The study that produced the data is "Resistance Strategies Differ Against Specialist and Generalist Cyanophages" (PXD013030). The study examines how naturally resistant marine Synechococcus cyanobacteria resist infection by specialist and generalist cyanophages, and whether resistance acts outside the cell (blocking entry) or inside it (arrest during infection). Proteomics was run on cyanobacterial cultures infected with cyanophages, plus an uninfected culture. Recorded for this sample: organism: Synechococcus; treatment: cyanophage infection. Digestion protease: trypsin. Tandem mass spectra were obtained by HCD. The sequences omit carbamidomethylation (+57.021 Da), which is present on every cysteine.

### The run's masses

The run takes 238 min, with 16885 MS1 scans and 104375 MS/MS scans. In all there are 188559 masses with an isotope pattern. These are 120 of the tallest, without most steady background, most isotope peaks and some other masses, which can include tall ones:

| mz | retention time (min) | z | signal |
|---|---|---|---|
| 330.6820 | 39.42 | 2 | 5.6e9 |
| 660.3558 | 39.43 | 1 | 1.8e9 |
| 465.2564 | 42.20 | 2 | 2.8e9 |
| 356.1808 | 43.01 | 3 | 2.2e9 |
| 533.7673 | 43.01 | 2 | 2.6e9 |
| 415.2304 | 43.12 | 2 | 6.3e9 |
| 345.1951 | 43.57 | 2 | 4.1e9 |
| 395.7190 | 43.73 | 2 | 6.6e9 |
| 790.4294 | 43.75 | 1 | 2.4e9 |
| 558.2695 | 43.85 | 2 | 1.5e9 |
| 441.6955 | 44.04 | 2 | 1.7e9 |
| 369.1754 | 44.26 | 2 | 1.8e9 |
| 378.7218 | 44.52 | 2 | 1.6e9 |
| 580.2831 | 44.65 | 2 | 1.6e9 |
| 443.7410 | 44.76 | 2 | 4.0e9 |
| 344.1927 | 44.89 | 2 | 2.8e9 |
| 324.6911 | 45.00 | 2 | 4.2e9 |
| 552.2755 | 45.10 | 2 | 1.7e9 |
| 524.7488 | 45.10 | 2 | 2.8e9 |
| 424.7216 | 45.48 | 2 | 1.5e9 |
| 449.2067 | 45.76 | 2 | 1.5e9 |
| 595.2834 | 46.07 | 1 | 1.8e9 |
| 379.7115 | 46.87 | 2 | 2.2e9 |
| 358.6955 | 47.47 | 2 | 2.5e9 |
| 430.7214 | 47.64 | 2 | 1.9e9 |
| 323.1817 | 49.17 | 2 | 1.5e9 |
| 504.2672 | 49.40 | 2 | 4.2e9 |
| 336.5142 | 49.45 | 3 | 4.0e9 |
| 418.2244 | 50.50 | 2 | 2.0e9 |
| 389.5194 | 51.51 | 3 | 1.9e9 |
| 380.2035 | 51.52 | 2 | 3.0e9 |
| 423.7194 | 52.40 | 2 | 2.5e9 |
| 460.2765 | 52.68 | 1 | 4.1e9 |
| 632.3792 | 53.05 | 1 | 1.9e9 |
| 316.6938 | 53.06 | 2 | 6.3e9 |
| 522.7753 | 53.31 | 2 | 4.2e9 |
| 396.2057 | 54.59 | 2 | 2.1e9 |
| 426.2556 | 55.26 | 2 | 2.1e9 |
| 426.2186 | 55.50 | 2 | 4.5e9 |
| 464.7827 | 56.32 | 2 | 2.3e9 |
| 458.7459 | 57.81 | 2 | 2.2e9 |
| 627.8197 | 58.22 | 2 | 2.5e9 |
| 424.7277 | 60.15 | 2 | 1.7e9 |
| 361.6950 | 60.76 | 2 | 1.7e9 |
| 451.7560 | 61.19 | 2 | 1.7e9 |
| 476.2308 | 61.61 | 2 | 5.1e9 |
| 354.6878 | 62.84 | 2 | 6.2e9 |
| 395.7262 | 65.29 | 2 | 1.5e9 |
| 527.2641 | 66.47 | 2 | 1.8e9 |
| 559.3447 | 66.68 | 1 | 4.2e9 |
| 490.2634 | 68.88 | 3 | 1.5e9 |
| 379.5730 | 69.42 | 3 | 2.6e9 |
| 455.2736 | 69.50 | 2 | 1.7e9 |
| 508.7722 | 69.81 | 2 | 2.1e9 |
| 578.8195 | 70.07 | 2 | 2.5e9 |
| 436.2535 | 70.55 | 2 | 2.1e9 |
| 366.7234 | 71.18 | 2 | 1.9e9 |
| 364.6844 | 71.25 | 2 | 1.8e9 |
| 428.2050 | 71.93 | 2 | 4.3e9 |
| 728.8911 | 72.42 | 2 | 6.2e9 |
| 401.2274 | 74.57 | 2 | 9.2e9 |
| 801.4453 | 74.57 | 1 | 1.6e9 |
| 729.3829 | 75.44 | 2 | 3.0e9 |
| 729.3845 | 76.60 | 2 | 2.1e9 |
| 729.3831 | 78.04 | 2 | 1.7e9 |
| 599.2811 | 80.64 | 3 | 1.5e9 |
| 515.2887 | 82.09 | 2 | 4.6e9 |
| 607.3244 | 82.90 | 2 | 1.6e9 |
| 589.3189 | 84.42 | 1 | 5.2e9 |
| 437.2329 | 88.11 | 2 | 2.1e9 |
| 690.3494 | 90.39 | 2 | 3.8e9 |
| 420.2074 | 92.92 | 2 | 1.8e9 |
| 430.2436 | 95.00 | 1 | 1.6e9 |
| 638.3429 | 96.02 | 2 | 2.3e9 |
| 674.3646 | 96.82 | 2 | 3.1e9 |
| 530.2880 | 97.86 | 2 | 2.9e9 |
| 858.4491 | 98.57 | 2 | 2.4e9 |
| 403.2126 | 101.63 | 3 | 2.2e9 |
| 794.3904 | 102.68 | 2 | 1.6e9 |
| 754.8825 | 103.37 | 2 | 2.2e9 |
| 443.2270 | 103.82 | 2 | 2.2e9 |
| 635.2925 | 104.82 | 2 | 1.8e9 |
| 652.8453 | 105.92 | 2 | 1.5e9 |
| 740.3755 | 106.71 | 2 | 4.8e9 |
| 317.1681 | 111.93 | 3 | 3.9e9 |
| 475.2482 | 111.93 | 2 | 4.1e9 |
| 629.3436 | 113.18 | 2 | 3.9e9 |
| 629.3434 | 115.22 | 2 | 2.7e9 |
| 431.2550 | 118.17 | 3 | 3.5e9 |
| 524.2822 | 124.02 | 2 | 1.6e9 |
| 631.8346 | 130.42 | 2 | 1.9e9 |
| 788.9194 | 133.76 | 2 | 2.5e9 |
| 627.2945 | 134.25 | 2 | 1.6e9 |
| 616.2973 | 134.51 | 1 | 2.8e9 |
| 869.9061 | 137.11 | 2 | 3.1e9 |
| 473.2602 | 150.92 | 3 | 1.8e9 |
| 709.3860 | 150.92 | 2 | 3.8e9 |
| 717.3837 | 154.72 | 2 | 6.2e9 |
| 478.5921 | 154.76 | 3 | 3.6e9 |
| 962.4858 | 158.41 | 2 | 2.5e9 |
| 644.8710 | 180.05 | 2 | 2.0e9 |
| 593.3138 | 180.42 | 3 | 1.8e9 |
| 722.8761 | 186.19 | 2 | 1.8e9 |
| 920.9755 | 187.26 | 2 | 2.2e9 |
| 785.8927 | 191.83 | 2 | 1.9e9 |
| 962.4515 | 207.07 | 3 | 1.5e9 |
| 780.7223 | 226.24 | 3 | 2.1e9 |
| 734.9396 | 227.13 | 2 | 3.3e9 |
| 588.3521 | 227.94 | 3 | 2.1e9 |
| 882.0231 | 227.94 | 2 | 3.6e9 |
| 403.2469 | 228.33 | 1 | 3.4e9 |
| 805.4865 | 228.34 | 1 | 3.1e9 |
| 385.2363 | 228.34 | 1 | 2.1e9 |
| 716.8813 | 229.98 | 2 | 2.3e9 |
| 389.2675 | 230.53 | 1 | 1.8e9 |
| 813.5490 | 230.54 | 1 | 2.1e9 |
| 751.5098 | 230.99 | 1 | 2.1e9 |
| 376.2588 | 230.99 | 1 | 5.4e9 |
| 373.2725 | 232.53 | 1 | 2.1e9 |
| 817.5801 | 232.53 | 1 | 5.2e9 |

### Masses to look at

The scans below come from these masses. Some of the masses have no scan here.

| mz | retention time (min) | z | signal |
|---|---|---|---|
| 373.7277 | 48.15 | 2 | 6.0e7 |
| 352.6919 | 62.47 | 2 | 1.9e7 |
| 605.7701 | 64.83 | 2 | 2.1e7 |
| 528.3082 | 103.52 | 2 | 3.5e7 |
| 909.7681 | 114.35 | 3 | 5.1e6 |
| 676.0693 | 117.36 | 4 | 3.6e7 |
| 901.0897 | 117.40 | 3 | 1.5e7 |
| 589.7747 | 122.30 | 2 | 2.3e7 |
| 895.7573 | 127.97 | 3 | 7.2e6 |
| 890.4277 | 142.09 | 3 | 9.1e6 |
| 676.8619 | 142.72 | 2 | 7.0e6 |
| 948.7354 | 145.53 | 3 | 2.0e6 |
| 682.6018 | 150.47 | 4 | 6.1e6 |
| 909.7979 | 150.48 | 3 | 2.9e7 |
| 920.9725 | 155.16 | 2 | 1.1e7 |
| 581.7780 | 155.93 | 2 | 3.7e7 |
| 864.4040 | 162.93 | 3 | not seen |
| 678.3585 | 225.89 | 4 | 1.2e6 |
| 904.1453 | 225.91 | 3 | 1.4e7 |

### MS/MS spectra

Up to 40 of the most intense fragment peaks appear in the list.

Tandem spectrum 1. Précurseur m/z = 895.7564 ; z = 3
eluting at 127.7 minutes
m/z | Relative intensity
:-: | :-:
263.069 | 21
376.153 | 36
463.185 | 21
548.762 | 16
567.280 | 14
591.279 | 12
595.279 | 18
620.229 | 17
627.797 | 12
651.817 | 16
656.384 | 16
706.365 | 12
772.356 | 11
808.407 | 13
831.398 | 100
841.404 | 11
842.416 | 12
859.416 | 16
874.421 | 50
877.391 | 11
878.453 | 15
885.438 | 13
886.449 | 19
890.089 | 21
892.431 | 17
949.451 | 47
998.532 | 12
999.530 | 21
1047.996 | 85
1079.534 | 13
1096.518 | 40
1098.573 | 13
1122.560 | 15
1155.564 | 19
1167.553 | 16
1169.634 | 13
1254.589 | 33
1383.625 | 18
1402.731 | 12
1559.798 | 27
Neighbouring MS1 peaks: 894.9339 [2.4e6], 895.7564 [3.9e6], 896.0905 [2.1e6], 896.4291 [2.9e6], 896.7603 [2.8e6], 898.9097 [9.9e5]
Rank 1: M[Oxidation]DLSKPSTQANLESAFGGESMANRK
ID confidence: confident, 99%
Also possible: nothing close
Assignments: 706.37 = y6, 892.43 = y8, 949.45 = y9, 1096.52 = y10, 548.76 = y10 2+, 1167.55 = y11, 1254.59 = y12, 627.80 = y12 2+, 1383.63 = y13, 841.40 = y16 2+, 1048.00 = y20 2+, 1155.56 = y22 2+, 808.41 = y23 3+, 263.07 = b2, 376.15 = b3, 463.19 = b4, 591.28 = b5, 595.28 = b11 2+, 651.82 = b12 2+, 874.42 = y8-H2O, 890.09 = precursor-NH3 3+

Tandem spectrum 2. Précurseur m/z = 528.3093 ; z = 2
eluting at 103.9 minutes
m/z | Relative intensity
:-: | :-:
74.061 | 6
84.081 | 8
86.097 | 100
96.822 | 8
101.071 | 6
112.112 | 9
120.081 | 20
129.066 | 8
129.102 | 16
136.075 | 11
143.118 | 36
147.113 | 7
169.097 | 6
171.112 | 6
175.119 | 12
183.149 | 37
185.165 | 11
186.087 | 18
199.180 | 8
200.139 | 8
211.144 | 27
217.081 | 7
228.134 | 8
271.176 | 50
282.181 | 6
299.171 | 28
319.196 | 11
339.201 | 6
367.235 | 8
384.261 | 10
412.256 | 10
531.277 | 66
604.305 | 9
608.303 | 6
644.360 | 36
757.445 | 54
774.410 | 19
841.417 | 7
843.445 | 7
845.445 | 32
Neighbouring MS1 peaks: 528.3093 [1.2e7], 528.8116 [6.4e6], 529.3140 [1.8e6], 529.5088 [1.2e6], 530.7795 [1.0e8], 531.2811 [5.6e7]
Rank 1: AGGILLPDTAK
ID confidence: confident, 99%
Also possible: nothing close
Assignments: 147.11 = y1, 319.20 = y3, 531.28 = y5, 644.36 = y6, 757.45 = y7, 129.07 = b2, 186.09 = b3, 299.17 = b4, 412.26 = b5, 129.10 = y1-H2O, 200.14 = y2-H2O, 101.07 = a2, 271.18 = a4, 384.26 = a5, 143.12 = internal GI-CO, 171.11 = internal GI, 183.15 = internal LP-CO, 211.14 = internal LP, 217.08 = internal DT, 228.13 = internal GGI, 74.06 = imm. T, 84.08 = imm. K-NH3, 86.10 = imm. L/I

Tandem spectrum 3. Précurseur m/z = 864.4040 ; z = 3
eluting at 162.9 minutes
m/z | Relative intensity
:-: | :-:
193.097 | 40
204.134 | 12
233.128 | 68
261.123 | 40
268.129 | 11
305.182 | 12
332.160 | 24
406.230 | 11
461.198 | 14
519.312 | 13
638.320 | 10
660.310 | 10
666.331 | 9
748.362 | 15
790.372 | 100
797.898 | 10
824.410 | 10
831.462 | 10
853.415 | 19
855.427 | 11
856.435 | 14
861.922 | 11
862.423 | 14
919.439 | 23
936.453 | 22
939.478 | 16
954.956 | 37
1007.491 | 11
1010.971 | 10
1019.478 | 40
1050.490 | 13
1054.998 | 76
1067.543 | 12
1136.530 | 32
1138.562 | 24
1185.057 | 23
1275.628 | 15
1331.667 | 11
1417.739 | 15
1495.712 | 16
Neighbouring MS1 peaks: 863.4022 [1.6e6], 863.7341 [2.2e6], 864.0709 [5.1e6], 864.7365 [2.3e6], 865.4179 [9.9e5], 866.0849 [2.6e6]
Rank 1: unassigned
Several fragments fit a peptide of similar m/z: GYPYAEADQVGYHAQSAFDLTTGK (3+, m/z 863.74): 204.13 = y2, 305.18 = y3, 406.23 = y4, 519.31 = y5, 939.48 = y9, 1067.54 = y10, 1275.63 = y12, 1495.71 = y14

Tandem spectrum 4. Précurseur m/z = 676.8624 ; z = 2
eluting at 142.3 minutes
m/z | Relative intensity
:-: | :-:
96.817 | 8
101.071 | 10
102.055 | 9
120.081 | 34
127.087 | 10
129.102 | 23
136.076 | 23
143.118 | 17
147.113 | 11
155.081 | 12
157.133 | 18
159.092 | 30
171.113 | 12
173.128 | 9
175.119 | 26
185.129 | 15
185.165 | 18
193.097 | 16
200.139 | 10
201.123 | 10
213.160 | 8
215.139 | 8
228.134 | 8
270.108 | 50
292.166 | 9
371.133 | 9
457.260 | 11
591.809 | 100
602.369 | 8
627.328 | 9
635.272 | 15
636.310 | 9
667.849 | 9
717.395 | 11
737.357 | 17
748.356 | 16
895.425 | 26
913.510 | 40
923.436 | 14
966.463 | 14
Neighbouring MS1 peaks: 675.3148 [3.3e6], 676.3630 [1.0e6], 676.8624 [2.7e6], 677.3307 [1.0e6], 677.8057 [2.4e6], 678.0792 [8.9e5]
Rank 1: VAPGDPVDAVLGSR
ID confidence: probable, 90%
Also possible: nothing close
Assignments: 175.12 = y1, 717.40 = y7, 913.51 = y9, 457.26 = y9 2+, 591.81 = y12 2+, 627.33 = y13 2+, 171.11 = b2, 143.12 = a2, 270.11 = internal PGD

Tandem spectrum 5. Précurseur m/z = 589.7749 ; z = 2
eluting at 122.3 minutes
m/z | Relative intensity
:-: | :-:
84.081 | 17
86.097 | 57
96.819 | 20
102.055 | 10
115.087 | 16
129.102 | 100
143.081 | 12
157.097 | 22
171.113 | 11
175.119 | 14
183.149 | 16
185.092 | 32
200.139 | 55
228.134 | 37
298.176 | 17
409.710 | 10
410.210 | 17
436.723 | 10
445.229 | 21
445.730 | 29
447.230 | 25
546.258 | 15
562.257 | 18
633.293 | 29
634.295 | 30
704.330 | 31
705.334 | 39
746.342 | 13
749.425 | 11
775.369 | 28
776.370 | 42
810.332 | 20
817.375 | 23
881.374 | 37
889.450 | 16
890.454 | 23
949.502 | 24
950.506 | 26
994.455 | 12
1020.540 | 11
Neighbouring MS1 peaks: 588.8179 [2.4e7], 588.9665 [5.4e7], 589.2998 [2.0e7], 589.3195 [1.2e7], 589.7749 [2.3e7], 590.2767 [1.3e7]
Rank 1: SPIANM[Oxidation]MGWR
ID confidence: possible, 50%
Also possible: SPIANMM[Oxidation]GWR [possible, 45%]
Assignments, taking the likeliest candidate: 175.12 = y1, 810.33 = y6, 881.37 = y7, 994.46 = y8, 546.26 = y9 2+, 185.09 = b2, 298.18 = b3, 746.34 = y6-CH4SO, 817.38 = y7-CH4SO, 157.10 = a2, 86.10 = imm. L/I

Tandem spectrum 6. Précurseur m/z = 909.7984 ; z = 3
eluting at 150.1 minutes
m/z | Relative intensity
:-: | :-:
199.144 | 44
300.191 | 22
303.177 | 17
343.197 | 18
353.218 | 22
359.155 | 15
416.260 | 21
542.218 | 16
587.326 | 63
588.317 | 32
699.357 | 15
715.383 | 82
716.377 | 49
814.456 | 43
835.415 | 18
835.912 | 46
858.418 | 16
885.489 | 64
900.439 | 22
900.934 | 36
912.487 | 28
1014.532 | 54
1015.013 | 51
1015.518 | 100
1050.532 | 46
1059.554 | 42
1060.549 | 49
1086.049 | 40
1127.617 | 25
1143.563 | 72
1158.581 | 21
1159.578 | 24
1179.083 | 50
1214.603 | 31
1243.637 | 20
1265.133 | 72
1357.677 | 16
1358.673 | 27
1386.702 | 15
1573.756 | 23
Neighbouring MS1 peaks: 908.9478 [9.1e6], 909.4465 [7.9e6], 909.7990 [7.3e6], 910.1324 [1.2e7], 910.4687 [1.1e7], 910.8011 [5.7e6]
Rank 1: VVTAADAAGRFPSQNDLEAVQGNIQR
ID confidence: confident, 99%
Also possible: nothing close
Assignments: 303.18 = y2, 416.26 = y3, 587.33 = y5, 715.38 = y6, 814.46 = y7, 885.49 = y8, 1014.53 = y9, 1127.62 = y10, 1015.01 = y18 2+, 1050.53 = y19 2+, 1086.05 = y20 2+, 1143.56 = y21 2+, 1179.08 = y22 2+, 1214.60 = y23 2+, 1265.13 = y24 2+, 199.14 = b2, 300.19 = b3, 912.49 = b10, 1059.55 = b11, 1243.64 = b13, 353.22 = b4-H2O, 343.20 = internal VTAA, 359.16 = internal TAAD, 542.22 = internal PSQND, 1015.52 = y18 2+ 13C, 1060.55 = b11 13C

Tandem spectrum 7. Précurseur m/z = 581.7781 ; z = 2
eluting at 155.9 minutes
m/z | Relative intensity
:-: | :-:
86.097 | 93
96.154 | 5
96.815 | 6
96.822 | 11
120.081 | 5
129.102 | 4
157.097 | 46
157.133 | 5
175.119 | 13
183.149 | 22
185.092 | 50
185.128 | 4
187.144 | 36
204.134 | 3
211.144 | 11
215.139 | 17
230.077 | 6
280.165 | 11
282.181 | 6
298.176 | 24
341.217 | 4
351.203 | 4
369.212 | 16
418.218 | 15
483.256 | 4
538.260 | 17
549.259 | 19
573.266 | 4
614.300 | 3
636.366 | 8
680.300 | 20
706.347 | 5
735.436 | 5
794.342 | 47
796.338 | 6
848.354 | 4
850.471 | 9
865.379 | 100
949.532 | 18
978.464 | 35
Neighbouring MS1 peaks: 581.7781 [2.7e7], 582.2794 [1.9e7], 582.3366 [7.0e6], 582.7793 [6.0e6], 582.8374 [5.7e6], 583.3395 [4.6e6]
Rank 1: SPIANMMGWR
ID confidence: confident, 99%
Also possible: nothing close
Assignments: 175.12 = y1, 418.22 = y3, 549.26 = y4, 680.30 = y5, 794.34 = y6, 865.38 = y7, 978.46 = y8, 538.26 = y9 2+, 185.09 = b2, 298.18 = b3, 369.21 = b4, 483.26 = b5, 614.30 = b6, 848.35 = y7-NH3, 280.17 = b3-H2O, 351.20 = b4-H2O, 157.10 = a2, 341.22 = a4, 573.27 = precursor-NH3 2+, 157.13 = internal IA-CO, 183.15 = internal PI-CO, 185.13 = internal IA, 211.14 = internal PI, 282.18 = internal PIA, 86.10 = imm. L/I

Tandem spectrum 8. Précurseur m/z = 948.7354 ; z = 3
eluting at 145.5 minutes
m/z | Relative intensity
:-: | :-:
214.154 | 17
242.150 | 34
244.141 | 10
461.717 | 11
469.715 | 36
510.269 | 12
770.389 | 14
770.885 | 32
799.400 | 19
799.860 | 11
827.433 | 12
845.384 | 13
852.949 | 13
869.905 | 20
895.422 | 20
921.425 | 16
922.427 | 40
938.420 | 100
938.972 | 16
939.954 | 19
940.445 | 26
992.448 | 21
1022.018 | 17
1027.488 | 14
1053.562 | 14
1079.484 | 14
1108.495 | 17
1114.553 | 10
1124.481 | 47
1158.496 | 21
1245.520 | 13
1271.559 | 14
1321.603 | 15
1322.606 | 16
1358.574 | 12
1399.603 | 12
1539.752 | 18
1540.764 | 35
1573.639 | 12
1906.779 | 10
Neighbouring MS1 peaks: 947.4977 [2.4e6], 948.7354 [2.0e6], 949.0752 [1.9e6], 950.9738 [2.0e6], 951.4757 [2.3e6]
Rank 1: unassigned

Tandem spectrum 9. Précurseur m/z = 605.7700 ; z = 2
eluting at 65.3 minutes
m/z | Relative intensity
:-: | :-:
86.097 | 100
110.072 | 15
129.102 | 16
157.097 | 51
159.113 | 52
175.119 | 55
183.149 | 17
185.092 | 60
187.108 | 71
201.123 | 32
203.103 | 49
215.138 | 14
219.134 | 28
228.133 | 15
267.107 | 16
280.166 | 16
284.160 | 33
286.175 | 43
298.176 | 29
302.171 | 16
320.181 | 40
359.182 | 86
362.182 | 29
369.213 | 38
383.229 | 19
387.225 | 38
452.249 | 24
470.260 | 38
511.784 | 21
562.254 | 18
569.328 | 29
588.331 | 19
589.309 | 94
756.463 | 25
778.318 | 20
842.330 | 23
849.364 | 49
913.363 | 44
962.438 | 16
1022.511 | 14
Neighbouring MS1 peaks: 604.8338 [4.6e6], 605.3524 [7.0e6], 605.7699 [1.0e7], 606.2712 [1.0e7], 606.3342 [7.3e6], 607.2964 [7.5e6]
Relative to scan 7, the neutral mass is about 47.98 Da heavier. Recurring here: that scan's b2, b3, b4 and y1. Shifted by that mass, divided by the ion's charge: that scan's y6 to 842.33, y7 to 913.36, y9 2+ to 562.25.
Rank 1: SPIANM[Dioxidation]M[Oxidation]GWR
ID confidence: possible, 60%
Also possible: SPIANMM[Oxidation]GW[Dioxidation]R [unlikely, 20%]; SPIANM[Dioxidation]MGW[Oxidation]R [unlikely, 5%]
Assignments, taking the likeliest candidate: 175.12 = y1, 842.33 = y6, 913.36 = y7, 562.25 = y9 2+, 185.09 = b2, 298.18 = b3, 369.21 = b4, 849.36 = y7-CH4SO, 280.17 = b3-H2O, 157.10 = a2, 86.10 = imm. L/I

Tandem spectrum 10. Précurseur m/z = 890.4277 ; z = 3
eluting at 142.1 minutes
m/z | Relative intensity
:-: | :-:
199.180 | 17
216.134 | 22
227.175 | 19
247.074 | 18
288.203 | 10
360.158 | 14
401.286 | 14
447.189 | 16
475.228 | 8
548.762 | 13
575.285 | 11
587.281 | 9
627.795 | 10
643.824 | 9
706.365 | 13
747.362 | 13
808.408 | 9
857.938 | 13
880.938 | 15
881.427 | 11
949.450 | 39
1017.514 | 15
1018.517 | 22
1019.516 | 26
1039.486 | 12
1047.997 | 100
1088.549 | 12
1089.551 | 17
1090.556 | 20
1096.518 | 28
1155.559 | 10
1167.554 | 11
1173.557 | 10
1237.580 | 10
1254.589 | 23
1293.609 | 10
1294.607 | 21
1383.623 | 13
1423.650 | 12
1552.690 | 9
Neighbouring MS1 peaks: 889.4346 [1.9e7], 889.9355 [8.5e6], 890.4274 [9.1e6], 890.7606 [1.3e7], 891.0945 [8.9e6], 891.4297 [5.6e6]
Relative to scan 1, the neutral mass is about 15.99 Da lighter. The peaks in common include scan 1's y10 2+, y11, y12, y12 2+, y13, y20 2+, y22 2+ and y23 3+. Shifted by that mass, divided by the ion's charge: that scan's b3 to 360.16, b4 to 447.19, b5 to 575.29, b11 2+ to 587.28, b12 2+ to 643.82.
Rank 1: MDLSKPSTQANLESAFGGESMANRK
ID confidence: probable, 90%
Also possible: nothing close
Assignments: 706.37 = y6, 949.45 = y9, 475.23 = y9 2+, 1096.52 = y10, 548.76 = y10 2+, 1167.55 = y11, 1254.59 = y12, 627.80 = y12 2+, 1383.62 = y13, 1048.00 = y20 2+, 1155.56 = y22 2+, 808.41 = y23 3+, 247.07 = b2, 360.16 = b3, 447.19 = b4, 575.29 = b5, 1173.56 = b11, 587.28 = b11 2+, 643.82 = b12 2+, 1039.49 = y20-NH3 2+, 216.13 = internal SK

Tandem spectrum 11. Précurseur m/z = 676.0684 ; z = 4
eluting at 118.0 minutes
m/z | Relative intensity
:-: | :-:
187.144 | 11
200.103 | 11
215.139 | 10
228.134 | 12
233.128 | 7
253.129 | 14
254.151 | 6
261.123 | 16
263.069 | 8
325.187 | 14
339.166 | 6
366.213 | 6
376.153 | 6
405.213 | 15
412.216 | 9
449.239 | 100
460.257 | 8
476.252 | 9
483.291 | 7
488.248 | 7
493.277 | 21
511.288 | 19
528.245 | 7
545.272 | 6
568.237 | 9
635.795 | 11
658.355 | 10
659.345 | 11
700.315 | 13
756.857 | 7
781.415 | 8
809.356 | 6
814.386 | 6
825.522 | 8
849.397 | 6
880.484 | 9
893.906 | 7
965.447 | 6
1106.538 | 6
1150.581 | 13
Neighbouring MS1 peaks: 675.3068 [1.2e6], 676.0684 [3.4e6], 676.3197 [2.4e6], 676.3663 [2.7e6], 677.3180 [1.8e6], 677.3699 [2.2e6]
Relative to scan 1, the neutral mass is about 16.00 Da heavier. Recurring here: scan 1's b2 and b3. Moved by the same mass, divided by the ion's charge: scan 1's y9 to 965.45, y12 2+ to 635.80, y16 2+ to 849.40.
Rank 1: M[Oxidation]DLSKPSTQANLESAFGGESM[Oxidation]ANRK
ID confidence: probable, 90%
Also possible: nothing close
Assignments: 965.45 = y9, 635.80 = y12 2+, 700.32 = y13 2+, 756.86 = y14 2+, 849.40 = y16 2+, 263.07 = b2, 376.15 = b3

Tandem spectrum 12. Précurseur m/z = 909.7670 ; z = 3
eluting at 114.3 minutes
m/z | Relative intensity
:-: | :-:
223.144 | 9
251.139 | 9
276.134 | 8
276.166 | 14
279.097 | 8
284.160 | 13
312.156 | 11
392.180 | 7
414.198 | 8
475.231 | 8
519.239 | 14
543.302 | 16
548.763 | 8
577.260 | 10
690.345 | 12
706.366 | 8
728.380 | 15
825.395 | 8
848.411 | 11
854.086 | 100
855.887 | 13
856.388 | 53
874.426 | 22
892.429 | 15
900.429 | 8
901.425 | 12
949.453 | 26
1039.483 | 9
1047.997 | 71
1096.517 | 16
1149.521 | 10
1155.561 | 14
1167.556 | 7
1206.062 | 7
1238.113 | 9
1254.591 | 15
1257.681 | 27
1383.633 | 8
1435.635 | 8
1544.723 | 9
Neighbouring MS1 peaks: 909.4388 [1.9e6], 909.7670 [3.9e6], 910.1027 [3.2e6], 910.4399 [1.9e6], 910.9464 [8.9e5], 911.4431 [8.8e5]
Compared with scan 1, the neutral mass is about 42.03 Da heavier. The peaks in common include scan 1's y9, y10, y10 2+, y11, y12, y13, y20 2+ and y22 2+.
Rank 1: [Acetyl]-M[Oxidation]DLSKPSTQANLESAFGGESMANRK
ID confidence: probable, 90%
Also possible: nothing close
Assignments: 706.37 = y6, 892.43 = y8, 949.45 = y9, 475.23 = y9 2+, 1096.52 = y10, 548.76 = y10 2+, 1167.56 = y11, 1254.59 = y12, 1383.63 = y13, 1048.00 = y20 2+, 1155.56 = y22 2+, 874.43 = y8-H2O, 1039.48 = y20-NH3 2+, 276.13 = internal AFG, 414.20 = internal PSTQ

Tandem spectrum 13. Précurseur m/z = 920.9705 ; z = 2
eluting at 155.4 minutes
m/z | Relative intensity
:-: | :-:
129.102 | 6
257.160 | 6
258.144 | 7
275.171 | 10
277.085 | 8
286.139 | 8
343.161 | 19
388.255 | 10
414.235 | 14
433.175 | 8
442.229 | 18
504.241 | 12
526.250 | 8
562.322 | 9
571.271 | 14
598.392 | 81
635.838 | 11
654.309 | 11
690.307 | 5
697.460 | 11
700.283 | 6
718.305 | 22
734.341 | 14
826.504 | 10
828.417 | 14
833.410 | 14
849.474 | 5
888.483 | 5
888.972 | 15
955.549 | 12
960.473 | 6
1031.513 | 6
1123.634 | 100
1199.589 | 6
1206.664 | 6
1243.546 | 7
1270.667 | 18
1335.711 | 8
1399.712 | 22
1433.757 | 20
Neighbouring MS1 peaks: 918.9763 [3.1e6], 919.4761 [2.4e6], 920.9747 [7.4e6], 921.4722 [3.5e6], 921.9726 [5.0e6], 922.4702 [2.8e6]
Rank 1: GDLGVEM[Oxidation]PAEEVPLLQK
ID confidence: confident, 99%
Also possible: nothing close
Assignments: 275.17 = y2, 388.26 = y3, 598.39 = y5, 697.46 = y6, 826.50 = y7, 955.55 = y8, 1123.63 = y10, 562.32 = y10 2+, 1270.67 = y11, 635.84 = y11 2+, 1399.71 = y12, 286.14 = b3, 343.16 = b4, 442.23 = b5, 571.27 = b6, 718.31 = b7, 1243.55 = b12, 129.10 = y1-H2O, 257.16 = y2-H2O, 1206.66 = y11-CH4SO, 1335.71 = y12-CH4SO, 654.31 = b7-CH4SO, 258.14 = a3, 414.24 = a5, 690.31 = a7, 888.97 = precursor-CH4SO 2+, 277.09 = internal EM[Oxidation], 433.18 = internal GVEM[Oxidation], 526.25 = internal PAEEV

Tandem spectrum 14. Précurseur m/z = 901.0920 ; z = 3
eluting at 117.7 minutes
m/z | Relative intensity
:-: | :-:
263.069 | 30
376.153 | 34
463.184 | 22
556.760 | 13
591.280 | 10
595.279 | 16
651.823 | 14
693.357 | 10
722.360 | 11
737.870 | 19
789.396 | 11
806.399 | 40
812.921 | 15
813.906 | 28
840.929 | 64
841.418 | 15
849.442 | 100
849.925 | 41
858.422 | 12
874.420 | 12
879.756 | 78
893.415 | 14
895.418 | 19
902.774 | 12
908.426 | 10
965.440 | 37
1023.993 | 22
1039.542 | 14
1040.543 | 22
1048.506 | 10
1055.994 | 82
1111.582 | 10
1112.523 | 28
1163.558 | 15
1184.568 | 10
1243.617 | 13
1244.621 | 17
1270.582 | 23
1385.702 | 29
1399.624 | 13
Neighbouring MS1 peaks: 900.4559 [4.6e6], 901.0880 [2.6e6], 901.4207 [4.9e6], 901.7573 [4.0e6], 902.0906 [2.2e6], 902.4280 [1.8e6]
The same neutral mass as scan 11, at another charge and at about the same time. Recurring here: scan 11's b2, b3 and y9.
Rank 1: M[Oxidation]DLSKPSTQANLESAFGGESM[Oxidation]ANRK
ID confidence: probable, 90%
Also possible: nothing close
Assignments: 722.36 = y6, 908.43 = y8, 965.44 = y9, 1112.52 = y10, 556.76 = y10 2+, 1270.58 = y12, 1399.62 = y13, 1055.99 = y20 2+, 1163.56 = y22 2+, 263.07 = b2, 376.15 = b3, 463.18 = b4, 591.28 = b5, 595.28 = b11 2+, 651.82 = b12 2+, 1023.99 = y20-CH4SO 2+, 879.76 = precursor-CH4SO 3+, 895.42 = precursor-NH3 3+

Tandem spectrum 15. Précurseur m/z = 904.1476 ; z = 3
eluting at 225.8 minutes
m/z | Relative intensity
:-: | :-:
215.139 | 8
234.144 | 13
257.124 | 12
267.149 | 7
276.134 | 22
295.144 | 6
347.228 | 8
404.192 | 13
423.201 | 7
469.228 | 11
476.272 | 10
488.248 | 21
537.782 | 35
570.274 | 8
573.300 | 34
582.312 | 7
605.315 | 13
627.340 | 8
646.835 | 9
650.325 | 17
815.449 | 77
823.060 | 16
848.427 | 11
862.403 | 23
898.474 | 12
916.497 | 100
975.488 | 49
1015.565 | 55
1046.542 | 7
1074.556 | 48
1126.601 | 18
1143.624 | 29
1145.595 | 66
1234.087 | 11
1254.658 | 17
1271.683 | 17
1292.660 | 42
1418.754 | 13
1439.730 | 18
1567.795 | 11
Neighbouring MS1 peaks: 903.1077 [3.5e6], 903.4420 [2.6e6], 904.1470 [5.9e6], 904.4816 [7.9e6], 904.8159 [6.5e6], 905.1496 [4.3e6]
Rank 1: ALVHDNPDLVAFFQQVTPIEEISK
ID confidence: probable, 90%
Also possible: nothing close
Assignments: 234.14 = y2, 347.23 = y3, 476.27 = y4, 605.32 = y5, 815.45 = y7, 916.50 = y8, 1015.57 = y9, 1143.62 = y10, 1271.68 = y11, 1418.75 = y12, 650.33 = b6, 862.40 = b8, 975.49 = b9, 488.25 = b9 2+, 1074.56 = b10, 537.78 = b10 2+, 1145.60 = b11, 573.30 = b11 2+, 1292.66 = b12, 646.84 = b12 2+, 1439.73 = b13, 1567.80 = b14, 848.43 = b15 2+, 1126.60 = y10-NH3, 1254.66 = y11-NH3, 627.34 = y11-H2O 2+, 257.12 = internal QQ, 267.15 = internal FF-CO, 276.13 = internal FQ, 295.14 = internal FF, 404.19 = internal FQQ, 423.20 = internal FFQ, 469.23 = internal PIEE, 582.31 = internal PIEEI

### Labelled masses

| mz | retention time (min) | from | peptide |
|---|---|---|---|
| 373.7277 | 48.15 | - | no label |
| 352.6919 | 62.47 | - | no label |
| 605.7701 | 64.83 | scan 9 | SPIANM[Dioxidation]M[Oxidation]GWR (site uncertain) |
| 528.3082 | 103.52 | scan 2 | AGGILLPDTAK |
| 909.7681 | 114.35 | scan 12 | [Acetyl]-M[Oxidation]DLSKPSTQANLESAFGGESMANRK |
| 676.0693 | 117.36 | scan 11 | M[Oxidation]DLSKPSTQANLESAFGGESM[Oxidation]ANRK |
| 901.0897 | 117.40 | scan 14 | M[Oxidation]DLSKPSTQANLESAFGGESM[Oxidation]ANRK |
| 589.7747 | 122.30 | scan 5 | SPIANM[Oxidation]MGWR (site uncertain) |
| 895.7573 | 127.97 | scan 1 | M[Oxidation]DLSKPSTQANLESAFGGESMANRK |
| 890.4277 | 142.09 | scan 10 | MDLSKPSTQANLESAFGGESMANRK |
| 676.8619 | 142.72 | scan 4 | VAPGDPVDAVLGSR |
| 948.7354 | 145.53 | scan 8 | no label |
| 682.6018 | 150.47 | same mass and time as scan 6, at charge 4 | VVTAADAAGRFPSQNDLEAVQGNIQR |
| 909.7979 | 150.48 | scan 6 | VVTAADAAGRFPSQNDLEAVQGNIQR |
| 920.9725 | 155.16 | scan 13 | GDLGVEM[Oxidation]PAEEVPLLQK |
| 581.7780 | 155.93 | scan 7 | SPIANMMGWR |
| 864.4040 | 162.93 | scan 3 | no label |
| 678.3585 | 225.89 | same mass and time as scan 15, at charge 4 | ALVHDNPDLVAFFQQVTPIEEISK |
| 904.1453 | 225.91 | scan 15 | ALVHDNPDLVAFFQQVTPIEEISK |